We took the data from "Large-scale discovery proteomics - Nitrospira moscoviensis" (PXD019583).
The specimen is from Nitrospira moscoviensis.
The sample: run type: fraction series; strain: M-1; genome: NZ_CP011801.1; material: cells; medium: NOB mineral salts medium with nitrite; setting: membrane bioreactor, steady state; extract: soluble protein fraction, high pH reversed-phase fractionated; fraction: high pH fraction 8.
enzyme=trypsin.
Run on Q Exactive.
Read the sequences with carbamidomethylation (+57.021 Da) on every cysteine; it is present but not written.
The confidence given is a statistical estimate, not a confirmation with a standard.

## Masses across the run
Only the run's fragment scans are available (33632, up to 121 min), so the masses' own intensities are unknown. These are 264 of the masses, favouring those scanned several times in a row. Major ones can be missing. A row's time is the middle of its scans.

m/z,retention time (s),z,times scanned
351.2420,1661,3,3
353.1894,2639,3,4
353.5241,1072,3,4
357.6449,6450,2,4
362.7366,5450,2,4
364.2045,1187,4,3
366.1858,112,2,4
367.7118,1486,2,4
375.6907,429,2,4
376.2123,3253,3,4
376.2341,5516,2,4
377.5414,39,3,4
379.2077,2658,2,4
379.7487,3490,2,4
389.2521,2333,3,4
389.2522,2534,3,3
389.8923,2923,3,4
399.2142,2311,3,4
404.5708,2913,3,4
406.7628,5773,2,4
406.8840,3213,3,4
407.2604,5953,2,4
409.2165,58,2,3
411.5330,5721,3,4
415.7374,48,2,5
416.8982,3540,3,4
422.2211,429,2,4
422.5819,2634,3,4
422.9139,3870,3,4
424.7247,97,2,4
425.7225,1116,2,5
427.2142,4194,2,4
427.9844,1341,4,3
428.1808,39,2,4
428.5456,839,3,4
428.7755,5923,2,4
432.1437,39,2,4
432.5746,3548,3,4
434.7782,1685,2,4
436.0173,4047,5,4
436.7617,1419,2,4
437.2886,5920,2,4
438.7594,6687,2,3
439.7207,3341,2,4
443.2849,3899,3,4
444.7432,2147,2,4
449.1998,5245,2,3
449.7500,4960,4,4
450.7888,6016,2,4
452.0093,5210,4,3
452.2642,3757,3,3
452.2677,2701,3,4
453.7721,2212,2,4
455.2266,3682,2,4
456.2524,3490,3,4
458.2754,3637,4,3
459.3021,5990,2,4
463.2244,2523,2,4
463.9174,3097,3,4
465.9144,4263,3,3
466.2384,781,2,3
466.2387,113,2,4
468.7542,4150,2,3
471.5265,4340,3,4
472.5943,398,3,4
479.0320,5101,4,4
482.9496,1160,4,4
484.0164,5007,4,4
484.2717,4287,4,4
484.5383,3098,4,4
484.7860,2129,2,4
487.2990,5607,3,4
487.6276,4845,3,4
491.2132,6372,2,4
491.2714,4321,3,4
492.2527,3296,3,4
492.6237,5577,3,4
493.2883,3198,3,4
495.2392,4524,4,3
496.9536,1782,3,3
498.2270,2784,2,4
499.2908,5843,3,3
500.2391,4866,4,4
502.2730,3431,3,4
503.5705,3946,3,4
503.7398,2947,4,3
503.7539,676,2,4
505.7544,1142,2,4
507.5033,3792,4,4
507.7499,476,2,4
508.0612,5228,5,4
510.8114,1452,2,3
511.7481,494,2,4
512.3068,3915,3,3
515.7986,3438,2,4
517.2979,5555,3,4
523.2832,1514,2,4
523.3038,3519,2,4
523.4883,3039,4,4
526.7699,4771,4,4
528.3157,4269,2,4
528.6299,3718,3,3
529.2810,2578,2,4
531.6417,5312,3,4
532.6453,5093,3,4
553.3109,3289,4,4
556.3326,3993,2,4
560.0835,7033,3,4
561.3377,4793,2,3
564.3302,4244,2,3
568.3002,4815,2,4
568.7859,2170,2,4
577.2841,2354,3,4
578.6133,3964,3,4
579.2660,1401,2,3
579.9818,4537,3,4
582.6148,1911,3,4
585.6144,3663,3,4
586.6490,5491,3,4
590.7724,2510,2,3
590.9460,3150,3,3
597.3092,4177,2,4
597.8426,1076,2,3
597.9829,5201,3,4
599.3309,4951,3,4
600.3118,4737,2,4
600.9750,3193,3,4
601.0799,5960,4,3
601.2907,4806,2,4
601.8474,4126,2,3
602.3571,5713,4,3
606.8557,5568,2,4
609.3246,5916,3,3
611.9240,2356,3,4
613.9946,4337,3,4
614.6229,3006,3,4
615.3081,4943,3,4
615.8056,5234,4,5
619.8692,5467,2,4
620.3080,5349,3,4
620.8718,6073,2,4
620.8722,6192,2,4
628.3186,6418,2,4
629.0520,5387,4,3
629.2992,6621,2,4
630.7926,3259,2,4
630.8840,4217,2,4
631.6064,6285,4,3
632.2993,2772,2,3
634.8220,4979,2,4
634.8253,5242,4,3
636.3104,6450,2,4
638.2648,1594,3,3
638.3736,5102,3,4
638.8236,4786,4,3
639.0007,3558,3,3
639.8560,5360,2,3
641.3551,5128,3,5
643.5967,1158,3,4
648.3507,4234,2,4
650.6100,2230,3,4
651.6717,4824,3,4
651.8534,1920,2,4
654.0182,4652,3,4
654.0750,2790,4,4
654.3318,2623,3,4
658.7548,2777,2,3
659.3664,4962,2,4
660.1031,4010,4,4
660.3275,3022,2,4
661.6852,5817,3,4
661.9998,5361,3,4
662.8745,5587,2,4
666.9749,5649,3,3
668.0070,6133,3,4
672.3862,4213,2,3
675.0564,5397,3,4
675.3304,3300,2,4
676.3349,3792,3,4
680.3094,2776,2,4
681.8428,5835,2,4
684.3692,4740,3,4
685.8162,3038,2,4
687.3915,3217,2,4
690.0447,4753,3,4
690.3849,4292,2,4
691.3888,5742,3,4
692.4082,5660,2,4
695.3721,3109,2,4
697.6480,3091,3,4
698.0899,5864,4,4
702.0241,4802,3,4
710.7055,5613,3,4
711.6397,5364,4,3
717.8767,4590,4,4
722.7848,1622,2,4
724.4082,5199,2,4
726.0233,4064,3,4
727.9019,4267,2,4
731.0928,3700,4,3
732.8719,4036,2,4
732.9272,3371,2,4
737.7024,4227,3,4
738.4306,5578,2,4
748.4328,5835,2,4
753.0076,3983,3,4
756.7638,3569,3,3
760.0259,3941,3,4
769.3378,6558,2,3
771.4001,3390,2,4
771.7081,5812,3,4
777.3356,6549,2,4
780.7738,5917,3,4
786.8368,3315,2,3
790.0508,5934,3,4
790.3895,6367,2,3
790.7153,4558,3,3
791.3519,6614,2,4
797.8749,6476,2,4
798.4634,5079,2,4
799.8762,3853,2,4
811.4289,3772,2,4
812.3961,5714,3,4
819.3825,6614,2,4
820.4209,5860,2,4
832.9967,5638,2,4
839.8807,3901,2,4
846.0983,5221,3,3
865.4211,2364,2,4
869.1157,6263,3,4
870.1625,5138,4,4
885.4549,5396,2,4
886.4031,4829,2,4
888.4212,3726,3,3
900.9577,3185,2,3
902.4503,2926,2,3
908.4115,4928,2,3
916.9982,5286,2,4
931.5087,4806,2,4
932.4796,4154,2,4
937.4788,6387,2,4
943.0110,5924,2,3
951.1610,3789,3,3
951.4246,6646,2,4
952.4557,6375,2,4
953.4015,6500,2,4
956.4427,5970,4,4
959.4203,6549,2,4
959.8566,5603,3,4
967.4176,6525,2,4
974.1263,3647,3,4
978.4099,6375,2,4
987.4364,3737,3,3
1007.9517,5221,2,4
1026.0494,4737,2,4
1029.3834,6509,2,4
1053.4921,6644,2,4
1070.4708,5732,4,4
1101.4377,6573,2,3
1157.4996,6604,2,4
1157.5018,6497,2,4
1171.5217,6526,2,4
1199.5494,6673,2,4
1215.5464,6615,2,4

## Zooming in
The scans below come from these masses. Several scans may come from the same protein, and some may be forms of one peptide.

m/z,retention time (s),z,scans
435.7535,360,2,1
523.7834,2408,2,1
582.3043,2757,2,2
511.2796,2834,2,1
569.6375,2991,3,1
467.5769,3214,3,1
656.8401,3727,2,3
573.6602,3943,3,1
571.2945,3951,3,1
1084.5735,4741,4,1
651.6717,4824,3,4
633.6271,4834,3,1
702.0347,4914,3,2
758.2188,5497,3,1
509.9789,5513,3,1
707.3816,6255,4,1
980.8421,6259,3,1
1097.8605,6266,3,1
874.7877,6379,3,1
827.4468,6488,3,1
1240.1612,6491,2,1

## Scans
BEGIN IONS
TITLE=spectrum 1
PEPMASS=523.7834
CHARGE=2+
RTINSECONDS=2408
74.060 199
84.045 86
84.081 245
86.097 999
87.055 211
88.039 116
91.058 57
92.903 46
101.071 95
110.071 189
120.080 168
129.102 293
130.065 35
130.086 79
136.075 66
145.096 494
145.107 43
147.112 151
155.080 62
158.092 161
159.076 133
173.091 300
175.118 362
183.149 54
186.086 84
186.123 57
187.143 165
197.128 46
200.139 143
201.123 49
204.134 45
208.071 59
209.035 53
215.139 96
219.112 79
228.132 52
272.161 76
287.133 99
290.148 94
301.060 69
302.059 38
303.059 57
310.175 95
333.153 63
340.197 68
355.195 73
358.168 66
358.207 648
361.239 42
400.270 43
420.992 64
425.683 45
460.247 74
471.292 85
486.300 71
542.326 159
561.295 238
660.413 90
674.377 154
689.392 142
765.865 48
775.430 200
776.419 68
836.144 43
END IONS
Matched peaks: 147.11 [y1] | 204.13 [y2] | 358.21 [y4] | 471.29 [y5] | 542.33 [y6] | 689.39 [y7] | 173.09 [b2] | 287.13 [b3] | 358.17 [b4] | 129.10 [y1-18] | 130.09 [y1-17] | 186.12 [y2-18] | 340.20 [y4-18] | 155.08 [b2-18] | 74.06 [a1] | 145.10 [a2] | 158.09 [int AN-28] | 186.09 [int AN] | 219.11 [int AF] | 290.15 [int AFA] | 333.15 [int NAF] | 84.08 [K-17 immonium] | 86.10 [L/I immonium] | 87.06 [N immonium] | 120.08 [F immonium]
Rank 1: TANAFALPGGK - 0.99
Protein: Putative Peptidase M48, Ste24p (NITMOv2_0851, A0A0K2G8I6)
Probable co-eluting peptide: TGLTITAVDR (2+, m/z 523.79): 159.08 [b2] | 175.12 [y1] | 272.16 [b3] | 460.25 [y4] | 561.30 [y5] | 674.38 [y6] | 775.43 [y7]

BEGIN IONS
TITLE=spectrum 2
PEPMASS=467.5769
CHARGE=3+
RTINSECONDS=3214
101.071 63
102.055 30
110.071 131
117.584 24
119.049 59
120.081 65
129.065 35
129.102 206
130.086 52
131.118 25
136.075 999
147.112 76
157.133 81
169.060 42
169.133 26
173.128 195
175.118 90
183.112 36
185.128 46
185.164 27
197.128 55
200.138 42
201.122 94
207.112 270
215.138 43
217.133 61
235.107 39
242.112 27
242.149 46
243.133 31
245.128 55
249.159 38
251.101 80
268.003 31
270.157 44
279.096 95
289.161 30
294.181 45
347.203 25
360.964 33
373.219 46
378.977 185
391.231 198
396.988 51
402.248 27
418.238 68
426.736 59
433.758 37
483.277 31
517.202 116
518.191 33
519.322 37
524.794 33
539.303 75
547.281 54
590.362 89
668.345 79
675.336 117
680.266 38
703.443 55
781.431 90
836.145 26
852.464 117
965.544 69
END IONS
Matched peaks: 147.11 [y1] | 294.18 [y2] | 391.23 [y3] | 519.32 [y4] | 590.36 [y5] | 703.44 [y6] | 433.76 [y7^2] | 129.10 [y1-18] | 130.09 [y1-17] | 373.22 [y3-18] | 169.06 [b2-17] | 517.20 [b5-18] | 680.27 [b6-18] | 101.07 [a1] | 120.08 [F immonium] | 136.08 [Y immonium]
Rank 1: QGAYDYLAKPFK - 0.99
Protein: Acetoacetate metabolism regulatory protein AtoC (atoC, A0A0K2G9H9)
Probable co-eluting peptide: AYTVLAIEHLNR (3+, m/z 467.26): 175.12 [y1] | 235.11 [b2] | 289.16 [y2] | 539.30 [y4] | 668.35 [y5] | 781.43 [y6] | 852.46 [y7] | 965.54 [y8]

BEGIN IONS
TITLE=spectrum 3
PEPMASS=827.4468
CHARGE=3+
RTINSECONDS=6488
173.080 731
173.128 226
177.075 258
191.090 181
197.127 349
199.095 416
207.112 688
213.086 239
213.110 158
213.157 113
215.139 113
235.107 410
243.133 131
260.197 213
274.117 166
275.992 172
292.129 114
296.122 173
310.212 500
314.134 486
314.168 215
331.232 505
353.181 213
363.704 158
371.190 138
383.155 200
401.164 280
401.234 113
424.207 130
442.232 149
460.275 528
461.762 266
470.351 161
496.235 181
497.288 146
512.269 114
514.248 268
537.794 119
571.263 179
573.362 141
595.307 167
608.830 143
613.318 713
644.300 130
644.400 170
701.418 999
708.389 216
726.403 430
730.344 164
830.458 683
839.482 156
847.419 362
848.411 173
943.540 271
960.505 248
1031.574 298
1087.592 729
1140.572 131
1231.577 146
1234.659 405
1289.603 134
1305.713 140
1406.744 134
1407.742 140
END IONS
Matched peaks: 260.20 [y2] | 331.23 [y3] | 460.28 [y4] | 573.36 [y5] | 644.40 [y6] | 701.42 [y7] | 830.46 [y8] | 943.54 [y9] | 1087.59 [y11] | 1234.66 [y12] | 1305.71 [y13] | 1406.74 [y14] | 235.11 [b2] | 847.42 [b8] | 960.51 [b9] | 608.83 [y12-18^2] | 730.34 [b7-18] | 207.11 [a2] | 197.13 [int LT-18] | 213.09 [int PD] | 215.14 [int LT] | 243.13 [int LE] | 274.12 [int FGS-18] | 292.13 [int FGS] | 296.12 [int PDT-18] | 314.13 [int PDT] | 314.17 [int AIE] | 371.19 [int LEGA] | 401.16 [int SPDT] | 514.25 [int PDTSI] | 613.32 [int PDTSIV] | 1407.74 [y14+i]
Rank 1: FSPDTSIVLLTAFGSLEGAIEAIK with an M+1 precursor - 0.99
Protein: Acetoacetate metabolism regulatory protein AtoC (atoC, A0A0K2G9H9)

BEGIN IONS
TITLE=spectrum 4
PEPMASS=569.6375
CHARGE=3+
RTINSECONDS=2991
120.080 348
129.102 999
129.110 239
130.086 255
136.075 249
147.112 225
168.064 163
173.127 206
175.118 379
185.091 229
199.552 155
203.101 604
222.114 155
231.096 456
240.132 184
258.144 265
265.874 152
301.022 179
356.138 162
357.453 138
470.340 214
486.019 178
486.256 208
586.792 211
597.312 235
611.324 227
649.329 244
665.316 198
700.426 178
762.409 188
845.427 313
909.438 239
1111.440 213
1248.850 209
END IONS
Matched peaks: 147.11 [y1] | 611.32 [y10^2] | 258.14 [b2] | 486.26 [b4] | 586.79 [b10^2] | 129.10 [y1-18] | 130.09 [y1-17] | 240.13 [b2-18] | 120.08 [F immonium]
Rank 1: KEDIPMLAHHFLQK - 0.90
Protein: Acetoacetate metabolism regulatory protein AtoC (atoC, A0A0K2G9H9)

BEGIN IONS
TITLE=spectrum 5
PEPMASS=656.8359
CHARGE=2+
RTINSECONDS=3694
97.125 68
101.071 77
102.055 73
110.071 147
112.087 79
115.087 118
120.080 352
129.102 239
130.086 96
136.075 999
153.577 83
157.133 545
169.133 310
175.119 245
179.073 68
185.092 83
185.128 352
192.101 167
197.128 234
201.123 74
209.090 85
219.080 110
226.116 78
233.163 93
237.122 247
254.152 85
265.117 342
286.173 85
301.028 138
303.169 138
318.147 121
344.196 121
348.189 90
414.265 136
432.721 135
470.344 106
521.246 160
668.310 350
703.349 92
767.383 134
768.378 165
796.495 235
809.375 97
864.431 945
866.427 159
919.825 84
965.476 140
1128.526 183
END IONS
Matched peaks: 175.12 [y1] | 521.25 [y4] | 668.31 [y5] | 767.38 [y6] | 864.43 [y7] | 432.72 [y7^2] | 965.48 [y8] | 1128.53 [y9] | 185.13 [b2] | 348.19 [b3] | 157.13 [a2] | 169.13 [int PV-28] | 197.13 [int PV] | 237.12 [int YT-28] | 265.12 [int YT] | 344.20 [int PVF] | 112.09 [R-17 immonium] | 120.08 [F immonium] | 136.08 [Y immonium]
Rank 1: ALYTPVFVCSR - 0.99
Protein: Citrate synthase (prpC, A0A0K2G6L4)

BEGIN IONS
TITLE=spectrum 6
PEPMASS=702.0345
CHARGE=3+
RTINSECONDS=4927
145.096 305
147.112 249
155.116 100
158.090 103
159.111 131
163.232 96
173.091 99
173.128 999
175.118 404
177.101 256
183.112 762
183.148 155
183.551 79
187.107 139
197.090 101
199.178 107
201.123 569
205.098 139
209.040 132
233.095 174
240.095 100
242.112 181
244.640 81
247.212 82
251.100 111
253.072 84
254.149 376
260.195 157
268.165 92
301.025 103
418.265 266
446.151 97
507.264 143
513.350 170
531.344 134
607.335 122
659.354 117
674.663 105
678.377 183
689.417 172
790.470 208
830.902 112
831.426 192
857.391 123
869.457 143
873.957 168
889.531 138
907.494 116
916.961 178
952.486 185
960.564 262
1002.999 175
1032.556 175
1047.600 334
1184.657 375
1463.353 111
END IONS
Matched peaks: 147.11 [y1] | 260.20 [y2] | 418.27 [y4] | 531.34 [y5] | 689.42 [y7] | 790.47 [y8] | 889.53 [y9] | 960.56 [y10] | 1047.60 [y11] | 1184.66 [y12] | 916.96 [y18^2] | 952.49 [y19^2] | 1003.00 [y20^2] | 201.12 [b2] | 183.11 [b2-18] | 254.15 [b3-18] | 173.13 [a2] | 145.10 [int TA-28] | 173.09 [int TA] | 205.10 [int TM-28] | 233.10 [int TM]
Rank 1: VTASTMTDLHSAVTSAIGTLK - 0.99
Protein: Citrate synthase (prpC, A0A0K2G6L4)

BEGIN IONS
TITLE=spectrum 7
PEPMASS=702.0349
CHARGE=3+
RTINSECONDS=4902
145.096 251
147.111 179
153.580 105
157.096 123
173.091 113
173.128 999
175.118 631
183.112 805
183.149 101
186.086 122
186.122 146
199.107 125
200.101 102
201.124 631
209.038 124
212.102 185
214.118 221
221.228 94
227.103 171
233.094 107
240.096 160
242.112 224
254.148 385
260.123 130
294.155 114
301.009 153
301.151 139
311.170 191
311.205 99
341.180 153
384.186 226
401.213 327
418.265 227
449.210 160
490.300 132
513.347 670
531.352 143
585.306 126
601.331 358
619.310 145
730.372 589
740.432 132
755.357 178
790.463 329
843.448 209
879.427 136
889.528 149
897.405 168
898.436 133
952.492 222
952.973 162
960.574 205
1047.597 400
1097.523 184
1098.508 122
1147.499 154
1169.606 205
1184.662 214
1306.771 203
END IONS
The same precursor as scan 6 and at about the same time. Shared peaks include that scan's y4, y5, y8, y9, y10, y11, y12 and y19^2.
Matched peaks: 147.11 [y1] | 418.27 [y4] | 531.35 [y5] | 790.46 [y8] | 889.53 [y9] | 960.57 [y10] | 1047.60 [y11] | 1184.66 [y12] | 952.49 [y19^2] | 201.12 [b2] | 513.35 [y5-18] | 183.11 [b2-18] | 254.15 [b3-18] | 341.18 [b4-18] | 173.13 [a2] | 145.10 [int TA-28] | 173.09 [int TA] | 233.09 [int TM] | 242.11 [int TAS-18] | 260.12 [int TAS]
Rank 1: VTASTMTDLHSAVTSAIGTLK - 0.90
Protein: Citrate synthase (prpC, A0A0K2G6L4)
Probable co-eluting peptide: ISPEVHGVYDYIESLPER (3+, m/z 701.68): 175.12 [y1] | 401.21 [y3] | 601.33 [y5] | 730.37 [y6] | 1097.52 [b10]

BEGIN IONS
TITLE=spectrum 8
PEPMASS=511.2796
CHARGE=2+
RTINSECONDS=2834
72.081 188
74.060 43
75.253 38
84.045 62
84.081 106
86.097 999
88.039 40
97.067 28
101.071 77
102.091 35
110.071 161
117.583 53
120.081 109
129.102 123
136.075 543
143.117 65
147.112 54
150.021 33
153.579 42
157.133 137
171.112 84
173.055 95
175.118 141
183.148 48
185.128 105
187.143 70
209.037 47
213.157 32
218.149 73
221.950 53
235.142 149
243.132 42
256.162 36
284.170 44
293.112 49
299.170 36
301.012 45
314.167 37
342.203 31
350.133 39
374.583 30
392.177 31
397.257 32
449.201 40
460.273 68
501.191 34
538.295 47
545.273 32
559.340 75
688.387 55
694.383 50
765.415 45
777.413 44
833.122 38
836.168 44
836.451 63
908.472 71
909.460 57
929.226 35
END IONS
Matched peaks: 147.11 [y1] | 218.15 [y2] | 460.27 [y4] | 559.34 [y5] | 688.39 [y6] | 908.47 [y8] | 171.11 [b2] | 129.10 [y1-18] | 143.12 [a2] | 213.16 [int VL] | 243.13 [int LE] | 293.11 [int YE] | 314.17 [int LEA] | 342.20 [int EVL] | 350.13 [int GYE] | 392.18 [int YEV] | 449.20 [int GYEV] | 72.08 [V immonium] | 84.05 [E-18 immonium] | 84.08 [K-17 immonium] | 86.10 [L/I immonium] | 136.08 [Y immonium]
Rank 1: LGYEVLEAK - 0.99
Protein: histidine kinase (NITMOv2_0153, A0A0K2G6M1)

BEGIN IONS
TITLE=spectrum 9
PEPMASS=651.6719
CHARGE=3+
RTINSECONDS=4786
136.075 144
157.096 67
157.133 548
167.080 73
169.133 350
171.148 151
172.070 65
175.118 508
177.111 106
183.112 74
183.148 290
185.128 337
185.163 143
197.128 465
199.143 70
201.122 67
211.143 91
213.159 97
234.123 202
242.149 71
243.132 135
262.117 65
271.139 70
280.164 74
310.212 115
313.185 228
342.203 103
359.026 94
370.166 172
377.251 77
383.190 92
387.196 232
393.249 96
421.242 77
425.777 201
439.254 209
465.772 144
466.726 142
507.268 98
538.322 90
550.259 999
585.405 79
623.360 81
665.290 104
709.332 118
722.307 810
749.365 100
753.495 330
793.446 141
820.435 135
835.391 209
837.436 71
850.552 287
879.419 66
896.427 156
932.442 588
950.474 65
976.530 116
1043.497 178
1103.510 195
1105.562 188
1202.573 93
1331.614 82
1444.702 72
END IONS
Matched peaks: none made
Rank 1: none found

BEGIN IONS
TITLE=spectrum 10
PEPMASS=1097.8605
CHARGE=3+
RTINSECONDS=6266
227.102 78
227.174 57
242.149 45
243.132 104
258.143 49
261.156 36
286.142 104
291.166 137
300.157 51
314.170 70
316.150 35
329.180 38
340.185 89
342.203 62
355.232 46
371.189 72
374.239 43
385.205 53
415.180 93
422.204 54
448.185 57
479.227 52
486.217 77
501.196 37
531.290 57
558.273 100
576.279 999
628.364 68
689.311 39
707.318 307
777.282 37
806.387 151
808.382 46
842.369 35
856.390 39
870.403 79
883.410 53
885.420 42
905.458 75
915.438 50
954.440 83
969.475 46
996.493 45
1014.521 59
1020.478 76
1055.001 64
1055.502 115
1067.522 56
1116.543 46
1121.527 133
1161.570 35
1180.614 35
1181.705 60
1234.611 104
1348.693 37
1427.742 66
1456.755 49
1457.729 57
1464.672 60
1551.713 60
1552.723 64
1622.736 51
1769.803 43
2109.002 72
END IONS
Matched peaks: 291.17 [y3] | 422.20 [y4] | 479.23 [y5] | 576.28 [y6] | 707.32 [y7] | 806.39 [y8] | 905.46 [y9] | 1020.48 [y10] | 1121.53 [y11] | 1234.61 [y12] | 286.14 [b3] | 415.18 [b4] | 486.22 [b5] | 777.28 [b7] | 558.27 [y6-18] | 689.31 [y7-18] | 842.37 [b16-18^2] | 258.14 [a3] | 227.17 [int LL] | 242.15 [int LQ] | 243.13 [int LE] | 300.16 [int GLE] | 314.17 [int LEA] | 316.15 [int TDV] | 329.18 [int SLQ] | 355.23 [int LQL] | 371.19 [int GLEA]
Rank 1: DGLEACMVATQHMGSLQLLLTDVVMPGMSGK with an M+2 precursor - 0.90
Protein: histidine kinase (NITMOv2_0153, A0A0K2G6M1)

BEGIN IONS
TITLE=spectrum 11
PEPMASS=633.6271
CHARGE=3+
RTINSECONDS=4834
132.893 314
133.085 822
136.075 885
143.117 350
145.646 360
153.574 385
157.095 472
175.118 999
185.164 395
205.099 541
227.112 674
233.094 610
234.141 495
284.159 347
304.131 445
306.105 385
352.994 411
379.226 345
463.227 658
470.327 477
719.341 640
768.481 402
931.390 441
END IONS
Matched peaks: 175.12 [y1] | 463.23 [y5] | 719.34 [y8] | 233.09 [b2] | 304.13 [b3] | 205.10 [a2]
Rank 1: TMAVMLFEDAAGAQGSGSR - 0.90
Protein: PDZ domain-containing protein (NITMOv2_3593, A0A0K2GGA6)

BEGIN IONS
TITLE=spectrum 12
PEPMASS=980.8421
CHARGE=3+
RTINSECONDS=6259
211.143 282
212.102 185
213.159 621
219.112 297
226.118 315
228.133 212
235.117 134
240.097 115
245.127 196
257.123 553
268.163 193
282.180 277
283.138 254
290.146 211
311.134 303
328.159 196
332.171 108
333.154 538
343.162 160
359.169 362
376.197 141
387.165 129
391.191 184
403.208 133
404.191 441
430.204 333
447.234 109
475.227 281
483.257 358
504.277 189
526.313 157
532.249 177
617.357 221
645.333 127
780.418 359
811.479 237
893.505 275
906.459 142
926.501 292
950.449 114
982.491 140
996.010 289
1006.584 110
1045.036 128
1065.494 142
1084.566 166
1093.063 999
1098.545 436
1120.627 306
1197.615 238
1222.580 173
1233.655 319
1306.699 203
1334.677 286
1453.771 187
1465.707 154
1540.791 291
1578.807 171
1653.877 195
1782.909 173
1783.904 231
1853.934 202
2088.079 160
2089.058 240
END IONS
Matched peaks: 290.15 [y2] | 391.19 [y3] | 504.28 [y4] | 617.36 [y5] | 780.42 [y6] | 893.51 [y7] | 1006.58 [y8] | 1120.63 [y9] | 1306.70 [y11] | 1453.77 [y12] | 1540.79 [y13] | 1653.88 [y14] | 1782.91 [y15] | 1853.93 [y16] | 996.01 [y17^2] | 2088.08 [y18] | 1093.06 [y19^2] | 1233.66 [y22^2] | 219.11 [b2] | 333.15 [b3] | 404.19 [b4] | 475.23 [b5] | 645.33 [y11-17^2] | 1084.57 [y19-17^2] | 387.17 [b4-17] | 376.20 [a4] | 447.23 [a5] | 211.14 [int PL] | 228.13 [int NL] | 235.12 [int PH] | 257.12 [int ANA] | 282.18 [int APL] | 328.16 [int ANAA] | 332.17 [int PPH] | 343.16 [int DNL] | 403.21 [int APPH] | 532.25 [int PPHAE] | 1783.90 [y15+i]
Rank 1: FANAAPLAPPHAELSFADNLLYLLTDR - 0.99
Protein: Citrate synthase (prpC, A0A0K2G6L4)

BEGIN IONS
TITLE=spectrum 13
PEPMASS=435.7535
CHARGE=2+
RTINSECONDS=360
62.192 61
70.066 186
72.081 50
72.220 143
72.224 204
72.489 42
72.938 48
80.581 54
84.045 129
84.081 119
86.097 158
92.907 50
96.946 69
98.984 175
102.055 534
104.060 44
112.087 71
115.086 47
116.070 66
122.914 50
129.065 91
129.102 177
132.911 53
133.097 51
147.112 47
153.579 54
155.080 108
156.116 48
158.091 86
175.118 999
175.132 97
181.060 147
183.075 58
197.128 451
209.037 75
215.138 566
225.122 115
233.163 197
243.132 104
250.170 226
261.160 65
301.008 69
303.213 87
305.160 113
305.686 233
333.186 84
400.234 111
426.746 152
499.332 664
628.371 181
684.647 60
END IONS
Matched peaks: 175.12 [y1] | 303.21 [y2] | 499.33 [y4] | 250.17 [y4^2] | 628.37 [y5] | 243.13 [b2] | 158.09 [y1-17] | 305.69 [y5-18^2] | 225.12 [b2-18] | 102.06 [a1] | 215.14 [a2] | 426.75 [precursor-18^2] | 197.13 [int PV] | 70.07 [P immonium] | 72.08 [V immonium] | 84.05 [E-18 immonium] | 84.08 [K-17 immonium] | 86.10 [L/I immonium] | 112.09 [R-17 immonium]
Rank 1: EIEPVKR - 0.85
Protein: Putative Peptidase M48, Ste24p (NITMOv2_0851, A0A0K2G8I6)

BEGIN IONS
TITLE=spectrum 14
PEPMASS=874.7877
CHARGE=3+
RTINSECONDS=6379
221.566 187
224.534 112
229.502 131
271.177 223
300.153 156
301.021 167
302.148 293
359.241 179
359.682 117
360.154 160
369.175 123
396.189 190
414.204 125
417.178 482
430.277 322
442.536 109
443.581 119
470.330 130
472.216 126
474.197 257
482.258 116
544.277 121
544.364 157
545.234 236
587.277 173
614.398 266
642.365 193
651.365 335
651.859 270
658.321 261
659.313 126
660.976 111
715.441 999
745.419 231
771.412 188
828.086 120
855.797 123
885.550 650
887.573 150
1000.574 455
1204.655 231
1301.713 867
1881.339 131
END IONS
Matched peaks: 359.24 [y3] | 430.28 [y4] | 614.40 [y6] | 715.44 [y7] | 885.55 [y9] | 1000.57 [y10] | 1204.66 [y12] | 1301.71 [y13] | 651.37 [y13^2] | 414.20 [b5] | 545.23 [b6] | 658.32 [b7] | 771.41 [b8] | 642.37 [y13-18^2] | 396.19 [b5-18] | 300.15 [int LAD] | 302.15 [int PGF] | 417.18 [int GIDM] | 474.20 [int PGFDG] | 587.28 [int PGFDGI]
Rank 1: AGGIDMILADYSLPGFDGITALALAR with an M+1 precursor - 0.90
Protein: histidine kinase (NITMOv2_0153, A0A0K2G6M1)

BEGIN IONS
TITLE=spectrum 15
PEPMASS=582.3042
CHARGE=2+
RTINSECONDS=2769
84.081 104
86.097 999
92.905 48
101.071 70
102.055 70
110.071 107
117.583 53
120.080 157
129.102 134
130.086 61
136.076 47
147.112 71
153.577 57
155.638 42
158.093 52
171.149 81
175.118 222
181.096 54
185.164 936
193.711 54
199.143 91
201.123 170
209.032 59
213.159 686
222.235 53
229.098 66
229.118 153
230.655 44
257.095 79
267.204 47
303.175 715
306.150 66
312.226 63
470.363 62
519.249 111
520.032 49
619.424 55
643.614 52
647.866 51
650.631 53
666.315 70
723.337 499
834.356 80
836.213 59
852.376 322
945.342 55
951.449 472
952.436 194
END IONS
Matched peaks: 175.12 [y1] | 303.18 [y2] | 519.25 [y4] | 666.32 [y5] | 723.34 [y6] | 852.38 [y7] | 951.45 [y8] | 213.16 [b2] | 312.23 [b3] | 158.09 [y1-17] | 185.16 [a2] | 171.15 [int VV-28] | 199.14 [int VV] | 201.12 [int VE-28] | 229.12 [int VE] | 86.10 [L/I immonium] | 101.07 [Q immonium] | 102.06 [E immonium] | 120.08 [F immonium]
Rank 1: IVVEGFTDQR - 0.99
Protein: OmpA/MotB domain protein (NITMOv2_3346, A0A0K2GFK3)

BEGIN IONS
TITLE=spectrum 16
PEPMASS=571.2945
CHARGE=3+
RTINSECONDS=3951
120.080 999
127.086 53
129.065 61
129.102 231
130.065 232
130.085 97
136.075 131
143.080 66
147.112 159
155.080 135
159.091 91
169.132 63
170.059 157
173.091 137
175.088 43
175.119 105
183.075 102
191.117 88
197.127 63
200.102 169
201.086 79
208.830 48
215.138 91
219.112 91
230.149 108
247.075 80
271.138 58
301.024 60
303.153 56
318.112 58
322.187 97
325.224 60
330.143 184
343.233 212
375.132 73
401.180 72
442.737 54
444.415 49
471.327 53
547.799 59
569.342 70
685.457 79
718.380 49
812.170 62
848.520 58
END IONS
Matched peaks: 147.11 [y1] | 343.23 [y3] | 471.33 [y4] | 685.46 [y6] | 848.52 [y7] | 547.80 [y9^2] | 201.09 [b2] | 129.10 [y1-18] | 130.09 [y1-17] | 325.22 [y3-18] | 183.08 [b2-18] | 330.14 [b3-18] | 401.18 [b4-18] | 173.09 [a2] | 129.07 [int AG] | 143.08 [int AA] | 169.13 [int PV-28] | 191.12 [int AF-28] | 197.13 [int PV] | 200.10 [int AAG] | 215.14 [int IT] | 219.11 [int AF] | 230.15 [int TK] | 247.08 [int MD] | 271.14 [int AAGA] | 318.11 [int AMD] | 375.13 [int GAMD] | 120.08 [F immonium] | 136.08 [Y immonium]
Rank 1: EAFAAGAMDYITKPVK - 0.90
Protein: Response regulator (NITMOv2_1124, A0A0K2G9E1)

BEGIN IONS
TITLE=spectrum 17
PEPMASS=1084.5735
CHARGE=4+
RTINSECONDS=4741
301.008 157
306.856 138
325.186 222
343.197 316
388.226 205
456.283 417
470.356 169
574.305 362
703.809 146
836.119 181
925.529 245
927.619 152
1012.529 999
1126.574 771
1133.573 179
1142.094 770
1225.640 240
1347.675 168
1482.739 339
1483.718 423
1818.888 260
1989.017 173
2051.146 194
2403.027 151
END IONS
Matched peaks: none made
Rank 1: no peptide assigned

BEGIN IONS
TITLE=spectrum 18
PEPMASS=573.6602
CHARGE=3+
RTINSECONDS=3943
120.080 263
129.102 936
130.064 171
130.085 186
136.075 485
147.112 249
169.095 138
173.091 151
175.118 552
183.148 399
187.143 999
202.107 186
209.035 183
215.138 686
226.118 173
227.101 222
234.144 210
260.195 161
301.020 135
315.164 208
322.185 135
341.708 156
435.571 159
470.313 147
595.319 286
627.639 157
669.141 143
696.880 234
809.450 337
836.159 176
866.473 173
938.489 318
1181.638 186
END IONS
Matched peaks: 175.12 [y1] | 595.32 [y5] | 809.45 [y7] | 938.49 [y8] | 215.14 [b2] | 187.14 [a2] | 136.08 [Y immonium]
Rank 1: TLIPLDKETIYASVR - 0.90
Protein: 2-oxoisovalerate dehydrogenase, beta subunit (bkdAB, A0A0K2G6B2)

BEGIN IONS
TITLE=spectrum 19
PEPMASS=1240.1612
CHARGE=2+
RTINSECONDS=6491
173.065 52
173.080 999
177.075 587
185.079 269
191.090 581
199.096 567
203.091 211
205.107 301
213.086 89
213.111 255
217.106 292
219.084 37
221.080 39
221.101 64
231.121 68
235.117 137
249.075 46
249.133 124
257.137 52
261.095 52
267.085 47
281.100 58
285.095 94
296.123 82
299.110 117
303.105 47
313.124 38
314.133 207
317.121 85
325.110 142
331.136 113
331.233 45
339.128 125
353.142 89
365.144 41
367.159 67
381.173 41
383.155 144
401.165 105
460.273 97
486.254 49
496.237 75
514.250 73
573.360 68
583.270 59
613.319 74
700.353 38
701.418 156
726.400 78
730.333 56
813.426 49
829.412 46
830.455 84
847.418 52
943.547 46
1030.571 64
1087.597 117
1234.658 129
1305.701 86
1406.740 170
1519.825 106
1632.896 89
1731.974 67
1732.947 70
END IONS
Matched peaks: 331.23 [y3] | 460.27 [y4] | 573.36 [y5] | 701.42 [y7] | 830.46 [y8] | 943.55 [y9] | 1030.57 [y10] | 1087.60 [y11] | 1234.66 [y12] | 1305.70 [y13] | 1406.74 [y14] | 1519.83 [y15] | 1632.90 [y16] | 1731.97 [y17] | 847.42 [b8] | 813.43 [y8-17] | 730.33 [b7-18] | 829.41 [b8-18]
Rank 1: FSPDTSIVLLTAFGSLEGAIEAIK - 0.99
Protein: Acetoacetate metabolism regulatory protein AtoC (atoC, A0A0K2G9H9)

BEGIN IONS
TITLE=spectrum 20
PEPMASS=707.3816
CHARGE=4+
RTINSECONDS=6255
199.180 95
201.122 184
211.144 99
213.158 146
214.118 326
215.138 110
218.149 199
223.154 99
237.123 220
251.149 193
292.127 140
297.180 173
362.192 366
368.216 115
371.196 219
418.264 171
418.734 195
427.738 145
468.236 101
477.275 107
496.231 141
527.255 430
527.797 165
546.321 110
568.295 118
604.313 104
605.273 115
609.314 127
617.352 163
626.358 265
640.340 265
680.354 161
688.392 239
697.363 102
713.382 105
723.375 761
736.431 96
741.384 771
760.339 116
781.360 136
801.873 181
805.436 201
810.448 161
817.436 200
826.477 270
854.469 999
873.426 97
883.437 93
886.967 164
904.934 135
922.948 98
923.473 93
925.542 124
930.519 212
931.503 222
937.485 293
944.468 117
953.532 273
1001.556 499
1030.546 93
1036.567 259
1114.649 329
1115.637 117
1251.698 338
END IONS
Matched peaks: 218.15 [y2] | 418.26 [y4] | 546.32 [y5] | 617.35 [y6] | 688.39 [y7] | 817.44 [y8] | 930.52 [y9] | 1001.56 [y10] | 1114.65 [y11] | 1251.70 [y12] | 626.36 [y12^2] | 805.44 [y16^2] | 886.97 [y17^2] | 937.49 [y18^2] | 527.26 [b5] | 640.34 [b6] | 741.38 [b7] | 371.20 [b7^2] | 854.47 [b8] | 427.74 [b8^2] | 953.53 [b9] | 477.28 [b9^2] | 527.80 [b10^2] | 201.12 [y2-17] | 723.38 [b7-18] | 362.19 [b7-18^2] | 418.73 [b8-18^2] | 1036.57 [b10-18] | 826.48 [a8] | 925.54 [a9] | 213.16 [int LV] | 215.14 [int IT] | 223.15 [int HL-28] | 251.15 [int HL] | 292.13 [int YGA]
Rank 1: RPGTDITLVTYGAMVHLALEAAQSLAK - 0.99
Protein: 2-oxoisovalerate dehydrogenase, beta subunit (bkdAB, A0A0K2G6B2)

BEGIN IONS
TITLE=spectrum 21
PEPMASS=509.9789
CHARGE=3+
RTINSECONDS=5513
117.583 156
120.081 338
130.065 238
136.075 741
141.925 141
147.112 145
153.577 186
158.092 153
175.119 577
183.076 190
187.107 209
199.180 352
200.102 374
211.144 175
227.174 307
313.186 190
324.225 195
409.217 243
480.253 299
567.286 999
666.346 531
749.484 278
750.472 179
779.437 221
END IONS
Matched peaks: 175.12 [y1] | 409.22 [y3] | 480.25 [y4] | 567.29 [y5] | 666.35 [y6] | 779.44 [y7] | 227.17 [b2] | 749.48 [b7] | 158.09 [y1-17] | 199.18 [a2] | 187.11 [int VS] | 200.10 [int AQ] | 211.14 [int IP] | 313.19 [int LAQ] | 324.23 [int IPL] | 136.08 [Y immonium]
Rank 1: LLAQIPLLVSAAYR - 0.99
Protein: Citrate synthase (prpC, A0A0K2G6L4)

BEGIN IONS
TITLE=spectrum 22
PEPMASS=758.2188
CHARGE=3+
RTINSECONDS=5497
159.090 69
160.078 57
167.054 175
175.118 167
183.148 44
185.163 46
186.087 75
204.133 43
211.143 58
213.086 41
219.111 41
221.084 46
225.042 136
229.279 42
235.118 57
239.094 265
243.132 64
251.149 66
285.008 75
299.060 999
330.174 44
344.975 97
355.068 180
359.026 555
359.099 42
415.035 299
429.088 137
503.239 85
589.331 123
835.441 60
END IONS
Matched peaks: none made
Rank 1: no confident match

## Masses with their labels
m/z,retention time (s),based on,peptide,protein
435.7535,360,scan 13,EIEPVKR,"Putative Peptidase M48, Ste24p (A0A0K2G8I6)"
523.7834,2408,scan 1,TANAFALPGGK,"Putative Peptidase M48, Ste24p (A0A0K2G8I6)"
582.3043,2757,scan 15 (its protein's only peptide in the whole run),IVVEGFTDQR,OmpA/MotB domain protein (A0A0K2GFK3) (rests on one peptide)
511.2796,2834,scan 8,LGYEVLEAK,histidine kinase (A0A0K2G6M1)
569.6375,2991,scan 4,KEDIPMLAHHFLQK,atoC
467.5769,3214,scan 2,QGAYDYLAKPFK,atoC
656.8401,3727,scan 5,ALYTPVFVCSR,prpC
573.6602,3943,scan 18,TLIPLDKETIYASVR,bkdAB
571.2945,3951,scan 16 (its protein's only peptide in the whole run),EAFAAGAMDYITKPVK,Response regulator (A0A0K2G9E1) (rests on one peptide)
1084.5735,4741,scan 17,no label,-
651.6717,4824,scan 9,no label,-
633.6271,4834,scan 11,TMAVMLFEDAAGAQGSGSR,PDZ domain-containing protein (A0A0K2GGA6)
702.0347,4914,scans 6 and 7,VTASTMTDLHSAVTSAIGTLK,prpC
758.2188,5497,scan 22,no label,-
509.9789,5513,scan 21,LLAQIPLLVSAAYR,prpC
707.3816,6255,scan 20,RPGTDITLVTYGAMVHLALEAAQSLAK,bkdAB
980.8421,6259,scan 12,FANAAPLAPPHAELSFADNLLYLLTDR,prpC
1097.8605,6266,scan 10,DGLEACMVATQHMGSLQLLLTDVVMPGMSGK with an M+2 precursor,histidine kinase (A0A0K2G6M1)
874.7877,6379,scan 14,AGGIDMILADYSLPGFDGITALALAR with an M+1 precursor,histidine kinase (A0A0K2G6M1)
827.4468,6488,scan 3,FSPDTSIVLLTAFGSLEGAIEAIK with an M+1 precursor,atoC
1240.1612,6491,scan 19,FSPDTSIVLLTAFGSLEGAIEAIK,atoC

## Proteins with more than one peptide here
- Scans 1 and 13: 2 peptides of Putative Peptidase M48, Ste24p (NITMOv2_0851, A0A0K2G8I6). These scans cover residues 70-76 and 109-119 of its 289 residues.
- Scans 2, 3, 4 and 19: 3 peptides of Acetoacetate metabolism regulatory protein AtoC (atoC, A0A0K2G9H9). These scans cover residues 72-107 and 319-332 of its 467 residues.
- Scans 5, 6, 7, 12 and 21: 4 peptides of Citrate synthase (prpC, A0A0K2G6L4). These scans cover residues 140-180, 214-234 and 343-353 of its 392 residues.
- Scans 8, 10 and 14: 3 peptides of histidine kinase (NITMOv2_0153, A0A0K2G6M1). These scans cover residues 48-73 and 424-463 of its 544 residues.
- Scans 18 and 20: 2 peptides of 2-oxoisovalerate dehydrogenase, beta subunit (bkdAB, A0A0K2G6B2). These scans cover residues 205-231 and 243-257 of its 331 residues.